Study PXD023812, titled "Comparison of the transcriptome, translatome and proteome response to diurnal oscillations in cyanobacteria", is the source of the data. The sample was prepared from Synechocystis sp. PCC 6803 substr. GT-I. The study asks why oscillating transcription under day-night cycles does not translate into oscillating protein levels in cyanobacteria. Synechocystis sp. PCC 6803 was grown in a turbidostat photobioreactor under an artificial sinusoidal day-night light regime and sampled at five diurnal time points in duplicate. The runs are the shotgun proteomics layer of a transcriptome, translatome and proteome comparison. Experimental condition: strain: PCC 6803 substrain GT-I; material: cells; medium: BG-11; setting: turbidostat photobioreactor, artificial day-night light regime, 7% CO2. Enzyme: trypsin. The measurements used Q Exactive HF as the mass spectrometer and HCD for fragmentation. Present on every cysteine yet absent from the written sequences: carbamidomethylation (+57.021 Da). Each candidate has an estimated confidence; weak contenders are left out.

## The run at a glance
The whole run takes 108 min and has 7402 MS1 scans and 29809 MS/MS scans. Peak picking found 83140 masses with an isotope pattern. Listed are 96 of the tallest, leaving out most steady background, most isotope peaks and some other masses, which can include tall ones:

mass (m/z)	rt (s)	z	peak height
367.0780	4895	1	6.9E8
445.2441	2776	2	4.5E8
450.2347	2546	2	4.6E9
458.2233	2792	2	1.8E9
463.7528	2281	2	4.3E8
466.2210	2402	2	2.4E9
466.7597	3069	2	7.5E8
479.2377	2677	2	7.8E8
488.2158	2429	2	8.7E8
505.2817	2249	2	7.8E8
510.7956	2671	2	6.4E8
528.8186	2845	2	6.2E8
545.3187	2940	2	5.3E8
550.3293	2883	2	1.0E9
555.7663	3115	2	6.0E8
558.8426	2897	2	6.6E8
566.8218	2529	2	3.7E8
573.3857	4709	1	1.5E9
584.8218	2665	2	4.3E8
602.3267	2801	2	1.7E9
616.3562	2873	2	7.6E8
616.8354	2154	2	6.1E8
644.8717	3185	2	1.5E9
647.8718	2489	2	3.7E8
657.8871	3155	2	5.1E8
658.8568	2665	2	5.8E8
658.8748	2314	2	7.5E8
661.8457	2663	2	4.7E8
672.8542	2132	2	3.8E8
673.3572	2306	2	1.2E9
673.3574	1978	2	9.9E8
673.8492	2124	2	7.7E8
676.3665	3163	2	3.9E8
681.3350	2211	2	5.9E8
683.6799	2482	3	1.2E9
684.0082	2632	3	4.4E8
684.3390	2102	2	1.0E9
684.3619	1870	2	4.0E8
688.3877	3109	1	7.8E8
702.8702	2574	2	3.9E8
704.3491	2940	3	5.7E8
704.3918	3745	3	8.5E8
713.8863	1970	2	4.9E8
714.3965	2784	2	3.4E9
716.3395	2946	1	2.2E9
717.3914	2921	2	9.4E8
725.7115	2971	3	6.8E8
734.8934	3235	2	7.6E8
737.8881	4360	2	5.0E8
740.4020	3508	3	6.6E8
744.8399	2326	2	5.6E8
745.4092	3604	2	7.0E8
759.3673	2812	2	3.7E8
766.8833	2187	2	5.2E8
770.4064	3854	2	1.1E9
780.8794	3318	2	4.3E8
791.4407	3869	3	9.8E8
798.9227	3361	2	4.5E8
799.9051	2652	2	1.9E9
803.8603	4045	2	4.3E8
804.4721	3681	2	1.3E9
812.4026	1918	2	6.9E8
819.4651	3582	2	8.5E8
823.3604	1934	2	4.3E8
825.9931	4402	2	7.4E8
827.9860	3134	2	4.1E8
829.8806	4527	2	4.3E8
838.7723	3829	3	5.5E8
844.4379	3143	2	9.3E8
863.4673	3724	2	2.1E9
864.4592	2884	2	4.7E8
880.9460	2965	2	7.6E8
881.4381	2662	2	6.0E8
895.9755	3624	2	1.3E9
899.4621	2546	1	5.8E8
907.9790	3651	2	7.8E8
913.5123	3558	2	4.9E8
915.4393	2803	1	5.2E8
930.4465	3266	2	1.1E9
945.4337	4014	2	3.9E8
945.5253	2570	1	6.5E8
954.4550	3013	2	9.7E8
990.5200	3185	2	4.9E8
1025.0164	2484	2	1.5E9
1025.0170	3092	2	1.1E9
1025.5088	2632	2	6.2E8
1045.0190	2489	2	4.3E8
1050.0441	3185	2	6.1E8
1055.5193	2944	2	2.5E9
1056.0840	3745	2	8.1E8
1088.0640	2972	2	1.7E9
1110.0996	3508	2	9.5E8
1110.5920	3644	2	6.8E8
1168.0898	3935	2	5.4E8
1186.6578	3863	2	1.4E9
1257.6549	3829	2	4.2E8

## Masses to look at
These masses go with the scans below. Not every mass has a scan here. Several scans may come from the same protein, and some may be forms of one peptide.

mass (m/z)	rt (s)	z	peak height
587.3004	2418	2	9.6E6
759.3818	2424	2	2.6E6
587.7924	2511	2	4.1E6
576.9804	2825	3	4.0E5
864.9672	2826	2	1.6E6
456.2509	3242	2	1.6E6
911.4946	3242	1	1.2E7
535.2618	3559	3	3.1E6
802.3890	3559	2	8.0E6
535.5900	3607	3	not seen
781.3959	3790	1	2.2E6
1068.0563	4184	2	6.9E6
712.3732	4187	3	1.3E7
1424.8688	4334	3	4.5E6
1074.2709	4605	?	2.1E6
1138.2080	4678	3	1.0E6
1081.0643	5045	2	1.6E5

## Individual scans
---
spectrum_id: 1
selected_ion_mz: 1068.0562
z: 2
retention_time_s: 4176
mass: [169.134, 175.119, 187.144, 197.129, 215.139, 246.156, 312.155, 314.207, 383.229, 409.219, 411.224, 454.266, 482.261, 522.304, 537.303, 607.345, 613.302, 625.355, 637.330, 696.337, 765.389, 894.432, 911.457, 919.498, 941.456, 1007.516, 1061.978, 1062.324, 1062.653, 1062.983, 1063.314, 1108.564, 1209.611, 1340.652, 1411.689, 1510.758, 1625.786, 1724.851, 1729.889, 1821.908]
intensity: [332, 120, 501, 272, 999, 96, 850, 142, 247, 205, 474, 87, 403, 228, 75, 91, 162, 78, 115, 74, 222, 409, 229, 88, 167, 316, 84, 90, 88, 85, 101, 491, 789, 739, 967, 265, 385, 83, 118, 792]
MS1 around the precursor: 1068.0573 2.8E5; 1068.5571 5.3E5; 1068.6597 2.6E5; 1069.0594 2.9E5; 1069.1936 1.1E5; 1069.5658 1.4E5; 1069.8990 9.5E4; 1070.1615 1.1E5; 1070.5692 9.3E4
Shortlist: {"TLVPVDVAMTTLEQDIYAR": 0.99}
Source protein: Ribonuclease E (rne, P72656)
Fragment ions:
- b2, 215.139
- y12, 1411.689
- internal-PVD, 312.155
- y16, 1821.908
- y10, 1209.611
- y11, 1340.652
- a2, 187.144
- y9, 1108.564
- internal-VPVD, 411.224
- y7, 894.432
- internal-PVDVA, 482.261
- y14, 1625.786
- y8, 1007.516
- b2-H2O, 197.129
- y13, 1510.758
- y16++, 911.457
- y4, 522.304
- y6, 765.389
- y3, 409.219
- internal-PVDVAM, 613.302
- b3, 314.207
- y1, 175.119
- y5, 637.330
- y2, 246.156
- b6-H2O, 607.345
- y15, 1724.851
- b6, 625.355

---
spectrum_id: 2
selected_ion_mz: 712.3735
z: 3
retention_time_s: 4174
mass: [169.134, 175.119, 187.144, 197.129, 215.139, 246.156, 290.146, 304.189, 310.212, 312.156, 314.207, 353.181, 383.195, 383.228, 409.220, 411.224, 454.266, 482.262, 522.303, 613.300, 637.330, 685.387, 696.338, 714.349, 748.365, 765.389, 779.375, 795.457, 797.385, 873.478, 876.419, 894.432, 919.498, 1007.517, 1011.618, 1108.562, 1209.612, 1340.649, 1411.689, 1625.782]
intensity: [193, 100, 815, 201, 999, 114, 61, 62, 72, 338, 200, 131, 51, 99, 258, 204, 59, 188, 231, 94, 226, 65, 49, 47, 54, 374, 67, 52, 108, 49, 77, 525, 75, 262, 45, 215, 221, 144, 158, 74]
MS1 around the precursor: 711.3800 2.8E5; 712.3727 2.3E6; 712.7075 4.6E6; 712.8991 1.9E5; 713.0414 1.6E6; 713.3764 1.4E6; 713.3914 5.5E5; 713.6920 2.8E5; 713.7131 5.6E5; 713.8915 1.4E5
Same neutral mass as scan 1, at another charge and at about the same time. The peaks in common include scan 1's y6, y7, y8, y9, y10, y11, y12 and y14.
Shortlist: {"TLVPVDVAMTTLEQDIYAR": 0.99}
Source protein: Ribonuclease E (rne, P72656)
Fragment ions:
- b2, 215.139
- a2, 187.144
- y7, 894.432
- y6, 765.389
- internal-PVD, 312.156
- y8, 1007.517
- y3, 409.220
- y4, 522.303
- y5, 637.330
- y10, 1209.612
- y9, 1108.562
- internal-VPVD, 411.224
- b2-H2O, 197.129
- b3, 314.207
- internal-PVDVA, 482.262
- y12, 1411.689
- y11, 1340.649
- y2, 246.156
- y1, 175.119
- internal-PVDVAM, 613.300
- y7-H2O, 876.419
- y14, 1625.782
- internal-LVP, 310.212
- y6-NH3, 748.365
- b8, 795.457
- y6++, 383.195

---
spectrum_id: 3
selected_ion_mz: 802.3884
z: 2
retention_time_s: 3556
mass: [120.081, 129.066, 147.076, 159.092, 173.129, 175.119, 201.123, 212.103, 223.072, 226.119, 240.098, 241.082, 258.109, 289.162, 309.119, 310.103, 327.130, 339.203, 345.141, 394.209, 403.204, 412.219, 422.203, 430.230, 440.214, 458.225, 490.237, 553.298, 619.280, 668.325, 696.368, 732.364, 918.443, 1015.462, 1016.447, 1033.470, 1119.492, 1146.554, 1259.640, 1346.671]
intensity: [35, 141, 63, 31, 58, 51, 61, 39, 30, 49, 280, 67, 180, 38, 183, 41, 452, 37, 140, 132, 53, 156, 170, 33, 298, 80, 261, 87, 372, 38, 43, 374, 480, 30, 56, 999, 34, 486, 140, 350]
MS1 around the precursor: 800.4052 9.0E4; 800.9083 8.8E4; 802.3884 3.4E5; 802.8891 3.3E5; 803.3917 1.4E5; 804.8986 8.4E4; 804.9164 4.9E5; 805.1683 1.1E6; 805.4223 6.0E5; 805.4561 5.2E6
Shortlist: {"EQSLIDWLESNNR": 0.99}
Source protein: Ssl0242 protein (ssl0242, P74470)
Fragment ions:
- y8, 1033.470
- y9, 1146.554
- y7, 918.443
- b3-H2O, 327.130
- y6, 732.364
- y5, 619.280
- y11, 1346.671
- b4-H2O, 440.214
- b2-H2O, 240.098
- y4, 490.237
- b2, 258.109
- b3, 345.141
- y10, 1259.640
- b5-H2O, 553.298
- b4, 458.225
- b2-NH3, 241.082
- internal-SL, 201.123
- internal-SL-CO, 173.129
- y8-NH3, 1016.447
- y3, 403.204
- y1, 175.119
- b6-H2O, 668.325
- y2, 289.162
- a4, 430.230
- imm W, 159.092
- y8-H2O, 1015.462

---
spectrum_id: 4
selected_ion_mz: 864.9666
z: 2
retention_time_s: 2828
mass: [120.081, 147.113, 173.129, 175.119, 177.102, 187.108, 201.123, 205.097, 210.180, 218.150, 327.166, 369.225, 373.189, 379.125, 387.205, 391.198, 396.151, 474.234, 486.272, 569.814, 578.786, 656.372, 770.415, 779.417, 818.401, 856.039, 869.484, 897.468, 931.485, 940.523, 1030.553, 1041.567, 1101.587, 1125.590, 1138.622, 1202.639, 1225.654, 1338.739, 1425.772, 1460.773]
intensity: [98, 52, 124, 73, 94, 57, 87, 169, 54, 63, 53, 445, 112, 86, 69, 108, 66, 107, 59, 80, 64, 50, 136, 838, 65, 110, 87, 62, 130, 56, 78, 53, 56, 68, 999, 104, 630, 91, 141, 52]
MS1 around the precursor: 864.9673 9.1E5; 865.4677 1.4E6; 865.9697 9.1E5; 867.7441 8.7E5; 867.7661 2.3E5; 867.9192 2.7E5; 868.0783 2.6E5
Shortlist: {"GFVSLSPTAVNSSIPPR": 0.99}
Source protein: Ribonuclease E (rne, P72656)
Fragment ions:
- y11, 1138.622
- y12, 1225.654
- y3, 369.225
- b2, 205.097
- y14, 1425.772
- y7, 770.415
- internal-SL-CO, 173.129
- b4-H2O, 373.189
- b4, 391.198
- imm F, 120.081
- a2, 177.102
- y13, 1338.739
- internal-SL, 201.123
- y8, 869.484
- y11++, 569.814
- y1, 175.119
- b5-H2O, 486.272
- internal-VS, 187.108
- y9, 940.523
- y10, 1041.567
- y6, 656.372

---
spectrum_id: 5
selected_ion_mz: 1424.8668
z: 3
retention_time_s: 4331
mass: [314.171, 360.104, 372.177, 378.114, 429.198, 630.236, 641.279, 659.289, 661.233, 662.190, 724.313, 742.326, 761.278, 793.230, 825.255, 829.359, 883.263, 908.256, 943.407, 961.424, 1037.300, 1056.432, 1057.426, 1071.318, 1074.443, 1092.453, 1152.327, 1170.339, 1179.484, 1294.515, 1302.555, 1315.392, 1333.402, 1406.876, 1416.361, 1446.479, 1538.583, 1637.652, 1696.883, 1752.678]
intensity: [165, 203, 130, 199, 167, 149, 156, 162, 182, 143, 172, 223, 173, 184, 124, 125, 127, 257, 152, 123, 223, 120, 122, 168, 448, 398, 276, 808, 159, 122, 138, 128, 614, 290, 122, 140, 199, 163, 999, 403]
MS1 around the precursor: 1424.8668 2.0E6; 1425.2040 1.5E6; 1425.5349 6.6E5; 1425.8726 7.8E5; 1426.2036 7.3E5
Shortlist: {"EIEEGTTSNMSDEDVDIAELMDGDDNLYGDDGSDDMDED isolated at M+1": 0.90}
Source protein: Ssl0242 protein (ssl0242, P74470)
Fragment ions:
- y11, 1170.339
- y12, 1333.402
- b10-H2O, 1074.443
- b16, 1752.678
- b10, 1092.453
- y11-H2O, 1152.327
- b7-H2O, 742.326
- y3-H2O, 360.104
- y3, 378.114
- b14, 1538.583
- internal-IEEG, 429.198
- internal-IAE, 314.171
- b15, 1637.652
- b6, 659.289
- b11, 1179.484
- b6-H2O, 641.279
- b9-H2O, 943.407
- y13, 1446.479
- b3, 372.177
- y12-H2O, 1315.392
- y8, 883.263
- b8-H2O, 829.359
- b12, 1294.515

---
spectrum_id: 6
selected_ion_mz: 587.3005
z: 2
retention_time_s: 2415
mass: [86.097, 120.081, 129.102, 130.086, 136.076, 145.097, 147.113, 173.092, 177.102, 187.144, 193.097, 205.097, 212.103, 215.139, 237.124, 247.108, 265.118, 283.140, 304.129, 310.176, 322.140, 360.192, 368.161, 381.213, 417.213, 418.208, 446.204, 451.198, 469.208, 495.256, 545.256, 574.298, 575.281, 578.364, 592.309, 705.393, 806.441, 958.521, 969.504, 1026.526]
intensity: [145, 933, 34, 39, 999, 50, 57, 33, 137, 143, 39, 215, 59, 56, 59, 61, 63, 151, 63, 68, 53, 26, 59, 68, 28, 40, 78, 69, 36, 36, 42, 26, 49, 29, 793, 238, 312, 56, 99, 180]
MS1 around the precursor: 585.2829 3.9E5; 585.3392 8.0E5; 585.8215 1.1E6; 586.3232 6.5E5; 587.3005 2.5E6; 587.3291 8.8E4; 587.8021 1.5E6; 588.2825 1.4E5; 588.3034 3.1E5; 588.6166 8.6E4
Shortlist: {"FGYTLPNAYK": 0.99}
Source protein: Thylakoid membrane protein slr1949 (slr1949, P74511)
Fragment ions:
- imm Y, 136.076
- imm F, 120.081
- y5, 592.309
- y7, 806.441
- y6, 705.393
- b2, 205.097
- y9, 1026.526
- internal-PNA, 283.140
- imm L/I, 86.097
- internal-TL-CO, 187.144
- a2, 177.102
- y8, 969.504
- internal-PNAY, 446.204
- b4-H2O, 451.198
- y3, 381.213
- y2, 310.176
- internal-YT, 265.118
- internal-GYT-H2O, 304.129
- internal-YT-H2O, 247.108
- internal-PN, 212.103
- b3, 368.161
- internal-YT-CO, 237.124
- y1, 147.113
- internal-TL, 215.139
- internal-GYT, 322.140
- y5-NH3, 575.281
- y1-NH3, 130.086
- y4, 495.256
- b4, 469.208
- y1-H2O, 129.102

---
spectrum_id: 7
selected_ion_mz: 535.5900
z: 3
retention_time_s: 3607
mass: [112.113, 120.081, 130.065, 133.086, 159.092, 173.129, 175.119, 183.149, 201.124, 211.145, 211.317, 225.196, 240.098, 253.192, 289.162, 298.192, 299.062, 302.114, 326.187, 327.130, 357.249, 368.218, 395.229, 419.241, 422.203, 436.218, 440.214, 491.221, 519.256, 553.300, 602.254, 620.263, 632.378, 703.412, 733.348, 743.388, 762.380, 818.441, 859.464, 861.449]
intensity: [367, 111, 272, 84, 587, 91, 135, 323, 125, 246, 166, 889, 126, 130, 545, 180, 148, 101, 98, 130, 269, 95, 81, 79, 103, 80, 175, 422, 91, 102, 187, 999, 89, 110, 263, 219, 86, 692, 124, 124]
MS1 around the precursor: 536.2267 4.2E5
Compared with scan 3, this peptide measures about 0.99 Da heavier. The peaks in common include scan 3's y1 and y2. Moved by the same mass: scan 3's y4 to 491.221, y5 to 620.263, y6 to 733.348.
Shortlist: {"EQSLIDWLESN[+0.9840]NR": 0.85}
Source protein: Ssl0242 protein (ssl0242, P74470)
Fragment ions:
- y5, 620.263
- imm W, 159.092
- y2, 289.162
- y4, 491.221
- y6, 733.348
- y5-H2O, 602.254
- b4-H2O, 440.214
- y1, 175.119
- b3-H2O, 327.130
- b2-H2O, 240.098
- b5-H2O, 553.300

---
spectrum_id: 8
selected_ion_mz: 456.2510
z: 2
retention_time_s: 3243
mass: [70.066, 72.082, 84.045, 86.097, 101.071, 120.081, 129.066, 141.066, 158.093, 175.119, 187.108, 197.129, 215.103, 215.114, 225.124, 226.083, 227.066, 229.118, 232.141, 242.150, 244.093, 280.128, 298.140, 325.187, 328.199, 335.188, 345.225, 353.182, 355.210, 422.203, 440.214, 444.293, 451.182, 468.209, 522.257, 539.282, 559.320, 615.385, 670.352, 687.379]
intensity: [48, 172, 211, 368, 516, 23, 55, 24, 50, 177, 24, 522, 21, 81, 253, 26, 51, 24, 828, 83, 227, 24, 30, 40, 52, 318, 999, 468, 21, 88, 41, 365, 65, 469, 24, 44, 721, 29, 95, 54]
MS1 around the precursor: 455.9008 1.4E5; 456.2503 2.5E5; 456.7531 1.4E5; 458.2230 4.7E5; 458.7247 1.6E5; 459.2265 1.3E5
Shortlist: {"[-17.0265]-QLQDVLGR": 0.99}
Source protein: Photosystem II reaction center protein Y (psbY, P73676)
Fragment ions:
- y3, 345.225
- y2, 232.141
- y5, 559.320
- a2, 197.129
- imm Q, 101.071
- b4, 468.209
- b3, 353.182
- imm L/I, 86.097
- y4, 444.293
- y6-H2O++, 335.188
- b2, 225.124
- internal-QD, 244.093
- a1, 84.045
- y1, 175.119
- imm V, 72.082
- y6-NH3, 670.352
- internal-LQ, 242.150
- y2-NH3, 215.114
- b4-NH3, 451.182
- y6, 687.379
- y3-NH3, 328.199
- y1-NH3, 158.093
- a4, 440.214
- a3, 325.187
- internal-DV-CO, 187.108
- internal-DV, 215.103

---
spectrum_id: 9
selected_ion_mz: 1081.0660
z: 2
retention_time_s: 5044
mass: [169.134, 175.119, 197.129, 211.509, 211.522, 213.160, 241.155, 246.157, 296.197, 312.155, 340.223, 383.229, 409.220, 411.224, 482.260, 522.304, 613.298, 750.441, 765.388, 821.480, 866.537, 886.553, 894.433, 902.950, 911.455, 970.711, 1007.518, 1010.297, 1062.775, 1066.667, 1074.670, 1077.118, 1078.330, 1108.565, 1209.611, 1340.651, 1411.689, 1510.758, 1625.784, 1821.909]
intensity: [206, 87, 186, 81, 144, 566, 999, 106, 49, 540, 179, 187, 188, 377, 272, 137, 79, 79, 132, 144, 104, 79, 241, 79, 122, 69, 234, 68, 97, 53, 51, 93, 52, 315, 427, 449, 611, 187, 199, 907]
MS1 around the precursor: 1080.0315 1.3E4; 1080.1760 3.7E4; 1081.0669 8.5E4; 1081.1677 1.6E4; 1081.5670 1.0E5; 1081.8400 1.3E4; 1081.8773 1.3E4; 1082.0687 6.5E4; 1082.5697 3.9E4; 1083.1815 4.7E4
Against scan 2, the neutral mass is about 26.02 Da heavier. Shared peaks include that scan's y6, y7, y8, y9, y10, y11, y12 and y14. Moved by the same mass: that scan's b2 to 241.155, b3 to 340.223, b8 to 821.480.
Shortlist: {"[+26.0157]-TLVPVDVAMTTLEQDIYAR": 0.75}
Source protein: Ribonuclease E (rne, P72656), if the peptide is right
Fragment ions:
- b2, 241.155
- y16, 1821.909
- y12, 1411.689
- a2, 213.160
- internal-PVD, 312.155
- y11, 1340.651
- y10, 1209.611
- internal-VPVD, 411.224
- y9, 1108.565
- internal-PVDVA, 482.260
- y7, 894.433
- y8, 1007.518
- internal-VP-CO, 169.134
- y14, 1625.784
- y3, 409.220
- y13, 1510.758
- internal-VP, 197.129
- b3, 340.223
- b8, 821.480
- y4, 522.304
- y6, 765.388
- y16++, 911.455
- y2, 246.157
- y1, 175.119
- internal-PVDVAM, 613.298
- y16-NH3++, 902.950
- b7, 750.441
- internal-VPV, 296.197

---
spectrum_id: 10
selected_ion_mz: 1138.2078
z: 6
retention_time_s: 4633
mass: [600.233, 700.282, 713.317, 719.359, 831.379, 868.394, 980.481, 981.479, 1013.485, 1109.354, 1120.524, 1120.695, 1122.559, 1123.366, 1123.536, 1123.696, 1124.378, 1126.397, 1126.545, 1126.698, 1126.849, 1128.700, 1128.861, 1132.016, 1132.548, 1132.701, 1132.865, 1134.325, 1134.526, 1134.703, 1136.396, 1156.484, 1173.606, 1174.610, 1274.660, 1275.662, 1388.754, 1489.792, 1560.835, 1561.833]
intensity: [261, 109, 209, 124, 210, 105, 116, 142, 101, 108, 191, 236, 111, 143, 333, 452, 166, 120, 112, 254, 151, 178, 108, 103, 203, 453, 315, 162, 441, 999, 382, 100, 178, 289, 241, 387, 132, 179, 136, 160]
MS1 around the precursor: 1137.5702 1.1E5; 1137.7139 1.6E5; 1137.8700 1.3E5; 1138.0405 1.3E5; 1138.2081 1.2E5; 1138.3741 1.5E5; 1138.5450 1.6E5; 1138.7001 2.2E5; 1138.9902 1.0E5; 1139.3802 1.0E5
Shortlist: no confident match

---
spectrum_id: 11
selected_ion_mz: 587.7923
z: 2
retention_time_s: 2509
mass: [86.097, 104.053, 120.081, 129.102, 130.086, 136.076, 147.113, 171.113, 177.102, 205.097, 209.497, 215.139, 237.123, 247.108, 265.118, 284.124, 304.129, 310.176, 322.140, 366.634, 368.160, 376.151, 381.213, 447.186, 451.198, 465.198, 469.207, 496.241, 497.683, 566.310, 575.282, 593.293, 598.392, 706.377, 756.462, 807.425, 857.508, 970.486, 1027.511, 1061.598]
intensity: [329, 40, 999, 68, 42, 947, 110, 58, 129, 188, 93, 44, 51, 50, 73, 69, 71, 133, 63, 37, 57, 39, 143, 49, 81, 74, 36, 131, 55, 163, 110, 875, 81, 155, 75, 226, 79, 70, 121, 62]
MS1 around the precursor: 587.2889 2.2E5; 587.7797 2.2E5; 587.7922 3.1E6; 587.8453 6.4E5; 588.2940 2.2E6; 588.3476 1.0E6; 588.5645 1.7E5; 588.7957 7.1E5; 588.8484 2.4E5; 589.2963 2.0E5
Compared with scan 6, this peptide measures about 0.98 Da heavier. The peaks in common include that scan's b2, b3, b4, y1, y2 and y3. Moved by the same mass: that scan's y4 to 496.241, y5 to 593.293, y6 to 706.377, y7 to 807.425, y8 to 970.486.
Shortlist: {"FGYTLPN[+0.9840]AYK": 0.99}
Source protein: Thylakoid membrane protein slr1949 (slr1949, P74511)
Fragment ions:
- imm F, 120.081
- imm Y, 136.076
- y5, 593.293
- imm L/I, 86.097
- y7, 807.425
- b2, 205.097
- y6, 706.377
- y3, 381.213
- y2, 310.176
- y4, 496.241
- a2, 177.102
- y9, 1027.511
- y1, 147.113
- b4-H2O, 451.198
- internal-YT, 265.118
- internal-GYT-H2O, 304.129
- y8, 970.486
- internal-PN[+0.9840]A, 284.124
- y1-H2O, 129.102
- internal-GYT, 322.140
- b3, 368.160
- internal-YT-CO, 237.123
- internal-YT-H2O, 247.108
- internal-PN[+0.9840]AY, 447.186
- internal-TL, 215.139
- y1-NH3, 130.086
- b4, 469.207

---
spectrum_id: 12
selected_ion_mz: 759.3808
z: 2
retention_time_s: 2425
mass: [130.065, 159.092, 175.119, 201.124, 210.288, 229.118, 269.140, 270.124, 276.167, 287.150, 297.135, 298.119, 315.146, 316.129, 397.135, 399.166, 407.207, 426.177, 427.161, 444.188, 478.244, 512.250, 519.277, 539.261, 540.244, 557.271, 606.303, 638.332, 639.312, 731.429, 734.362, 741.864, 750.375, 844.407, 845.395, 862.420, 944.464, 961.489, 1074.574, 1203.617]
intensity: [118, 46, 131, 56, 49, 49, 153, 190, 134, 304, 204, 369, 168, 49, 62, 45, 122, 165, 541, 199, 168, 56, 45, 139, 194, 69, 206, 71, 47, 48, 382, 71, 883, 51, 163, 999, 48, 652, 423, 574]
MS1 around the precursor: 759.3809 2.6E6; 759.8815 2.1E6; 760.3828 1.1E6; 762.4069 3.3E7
Shortlist: {"QWELVQQQAMTR": 0.99}
Source protein: Ribonuclease E (rne, P72656)
Fragment ions:
- y7, 862.420
- p-H2O++, 750.375
- y8, 961.489
- y10, 1203.617
- b3-NH3, 427.161
- y9, 1074.574
- y6, 734.362
- b2-NH3, 298.119
- a2, 287.150
- y5, 606.303
- b2-H2O, 297.135
- b3, 444.188
- b4-NH3, 540.244
- y4, 478.244
- b2, 315.146
- b3-H2O, 426.177
- y7-NH3, 845.395
- b4-H2O, 539.261
- y2, 276.167
- y1, 175.119
- y3, 407.207
- b5-H2O, 638.332
- b4, 557.271
- y7-H2O, 844.407
- internal-WE, 316.129
- y8-NH3, 944.464
- b5-NH3, 639.312
- imm W, 159.092

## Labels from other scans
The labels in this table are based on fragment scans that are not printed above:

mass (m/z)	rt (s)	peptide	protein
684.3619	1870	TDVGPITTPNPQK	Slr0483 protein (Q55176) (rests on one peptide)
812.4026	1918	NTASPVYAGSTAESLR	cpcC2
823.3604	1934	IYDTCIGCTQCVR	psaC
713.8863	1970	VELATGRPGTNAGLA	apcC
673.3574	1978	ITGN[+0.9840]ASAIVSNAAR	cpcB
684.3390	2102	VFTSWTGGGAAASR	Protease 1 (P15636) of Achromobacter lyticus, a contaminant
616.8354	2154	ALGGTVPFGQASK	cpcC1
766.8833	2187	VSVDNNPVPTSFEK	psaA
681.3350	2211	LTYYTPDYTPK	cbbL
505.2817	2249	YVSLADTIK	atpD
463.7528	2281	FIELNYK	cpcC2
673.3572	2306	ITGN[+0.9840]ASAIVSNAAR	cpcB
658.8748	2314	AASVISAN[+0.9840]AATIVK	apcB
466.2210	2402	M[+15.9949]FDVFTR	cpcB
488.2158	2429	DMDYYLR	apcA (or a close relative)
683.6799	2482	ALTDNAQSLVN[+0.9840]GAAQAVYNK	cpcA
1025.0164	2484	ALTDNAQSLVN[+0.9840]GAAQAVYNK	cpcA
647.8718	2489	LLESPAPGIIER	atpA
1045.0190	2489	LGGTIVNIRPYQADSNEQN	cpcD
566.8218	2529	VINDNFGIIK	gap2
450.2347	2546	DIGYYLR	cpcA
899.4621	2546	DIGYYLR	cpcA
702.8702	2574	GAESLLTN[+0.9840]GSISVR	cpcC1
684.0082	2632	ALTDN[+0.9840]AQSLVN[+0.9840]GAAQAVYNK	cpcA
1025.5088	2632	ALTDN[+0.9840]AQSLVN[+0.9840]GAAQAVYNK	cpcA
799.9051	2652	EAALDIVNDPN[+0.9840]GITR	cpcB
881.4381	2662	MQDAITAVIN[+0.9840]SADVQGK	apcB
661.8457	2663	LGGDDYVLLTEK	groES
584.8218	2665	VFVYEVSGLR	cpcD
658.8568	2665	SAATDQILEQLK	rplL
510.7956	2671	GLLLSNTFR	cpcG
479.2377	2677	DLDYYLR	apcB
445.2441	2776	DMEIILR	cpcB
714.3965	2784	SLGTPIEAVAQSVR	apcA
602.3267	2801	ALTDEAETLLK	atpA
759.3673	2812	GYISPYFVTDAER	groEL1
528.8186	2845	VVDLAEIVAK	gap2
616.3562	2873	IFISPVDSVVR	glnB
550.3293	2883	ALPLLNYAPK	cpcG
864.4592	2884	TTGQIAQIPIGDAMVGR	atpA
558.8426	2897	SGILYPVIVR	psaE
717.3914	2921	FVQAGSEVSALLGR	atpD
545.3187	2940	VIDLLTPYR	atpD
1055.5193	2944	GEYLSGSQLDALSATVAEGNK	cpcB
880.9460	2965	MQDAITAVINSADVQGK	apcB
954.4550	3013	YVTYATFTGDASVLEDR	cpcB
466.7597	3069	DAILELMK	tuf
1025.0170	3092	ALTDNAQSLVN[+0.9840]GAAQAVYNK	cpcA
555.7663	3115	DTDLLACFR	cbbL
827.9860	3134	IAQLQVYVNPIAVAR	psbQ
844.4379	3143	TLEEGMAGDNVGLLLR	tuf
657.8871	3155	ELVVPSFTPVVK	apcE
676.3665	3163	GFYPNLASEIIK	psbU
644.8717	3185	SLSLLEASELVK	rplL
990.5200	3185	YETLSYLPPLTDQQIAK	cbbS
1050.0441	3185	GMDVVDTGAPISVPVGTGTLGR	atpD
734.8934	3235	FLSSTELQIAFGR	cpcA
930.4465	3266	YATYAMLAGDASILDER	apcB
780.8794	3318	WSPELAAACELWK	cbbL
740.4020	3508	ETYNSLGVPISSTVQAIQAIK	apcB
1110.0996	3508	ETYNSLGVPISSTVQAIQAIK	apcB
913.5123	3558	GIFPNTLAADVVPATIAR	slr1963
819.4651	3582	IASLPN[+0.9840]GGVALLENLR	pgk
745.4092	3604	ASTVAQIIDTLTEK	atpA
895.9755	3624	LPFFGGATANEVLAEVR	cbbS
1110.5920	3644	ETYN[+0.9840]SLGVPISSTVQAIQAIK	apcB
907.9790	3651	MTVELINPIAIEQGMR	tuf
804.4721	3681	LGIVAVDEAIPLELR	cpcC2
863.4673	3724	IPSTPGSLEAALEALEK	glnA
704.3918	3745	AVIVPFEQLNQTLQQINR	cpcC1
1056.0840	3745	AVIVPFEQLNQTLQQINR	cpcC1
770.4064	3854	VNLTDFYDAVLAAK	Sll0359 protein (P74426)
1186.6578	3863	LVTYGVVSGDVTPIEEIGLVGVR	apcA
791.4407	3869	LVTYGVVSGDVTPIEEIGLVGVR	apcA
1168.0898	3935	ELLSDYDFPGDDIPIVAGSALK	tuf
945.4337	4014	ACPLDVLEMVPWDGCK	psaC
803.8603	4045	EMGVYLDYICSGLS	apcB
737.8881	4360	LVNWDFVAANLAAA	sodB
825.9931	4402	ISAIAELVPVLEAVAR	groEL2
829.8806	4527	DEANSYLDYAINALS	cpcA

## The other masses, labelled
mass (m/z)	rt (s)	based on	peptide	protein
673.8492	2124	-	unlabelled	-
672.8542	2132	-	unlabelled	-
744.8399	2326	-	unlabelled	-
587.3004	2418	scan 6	FGYTLPNAYK	slr1949
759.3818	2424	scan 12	QWELVQQQAMTR	rne
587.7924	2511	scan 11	FGYTLPN[+0.9840]AYK	slr1949
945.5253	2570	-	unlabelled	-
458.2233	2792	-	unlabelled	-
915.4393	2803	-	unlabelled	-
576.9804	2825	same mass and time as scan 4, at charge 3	GFVSLSPTAVNSSIPPR	rne
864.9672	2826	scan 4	GFVSLSPTAVNSSIPPR	rne
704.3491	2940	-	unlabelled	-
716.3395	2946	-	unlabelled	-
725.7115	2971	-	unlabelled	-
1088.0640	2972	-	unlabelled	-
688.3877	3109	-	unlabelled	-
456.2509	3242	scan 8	[-17.0265]-QLQDVLGR	psbY
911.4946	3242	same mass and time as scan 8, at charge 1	[-17.0265]-QLQDVLGR	psbY
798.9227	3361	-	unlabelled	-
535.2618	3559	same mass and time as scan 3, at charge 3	EQSLIDWLESNNR	Ssl0242 protein (P74470)
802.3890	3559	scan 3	EQSLIDWLESNNR	Ssl0242 protein (P74470)
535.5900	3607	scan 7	EQSLIDWLESN[+0.9840]NR	Ssl0242 protein (P74470)
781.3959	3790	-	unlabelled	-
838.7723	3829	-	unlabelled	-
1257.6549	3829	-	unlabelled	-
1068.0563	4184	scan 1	TLVPVDVAMTTLEQDIYAR	rne
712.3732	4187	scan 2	TLVPVDVAMTTLEQDIYAR	rne
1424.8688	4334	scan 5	EIEEGTTSNMSDEDVDIAELMDGDDNLYGDDGSDDMDED isolated at M+1	Ssl0242 protein (P74470)
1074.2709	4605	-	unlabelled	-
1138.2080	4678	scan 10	unlabelled	-
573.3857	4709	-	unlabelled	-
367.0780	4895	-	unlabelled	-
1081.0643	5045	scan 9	[+26.0157]-TLVPVDVAMTTLEQDIYAR (uncertain)	rne, if the peptide is right

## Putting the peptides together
- Scans 1, 2, 4 and 12: 3 peptides of Ribonuclease E (rne, P72656). These scans cover residues 181-192, 414-430 and 531-549 of its 674 residues. Scan 9 may belong here too.
- Scans 3, 5 and 7: 2 peptides of Ssl0242 protein (ssl0242, P74470). These scans cover residues 23-35 and 40-78 of its 78 residues.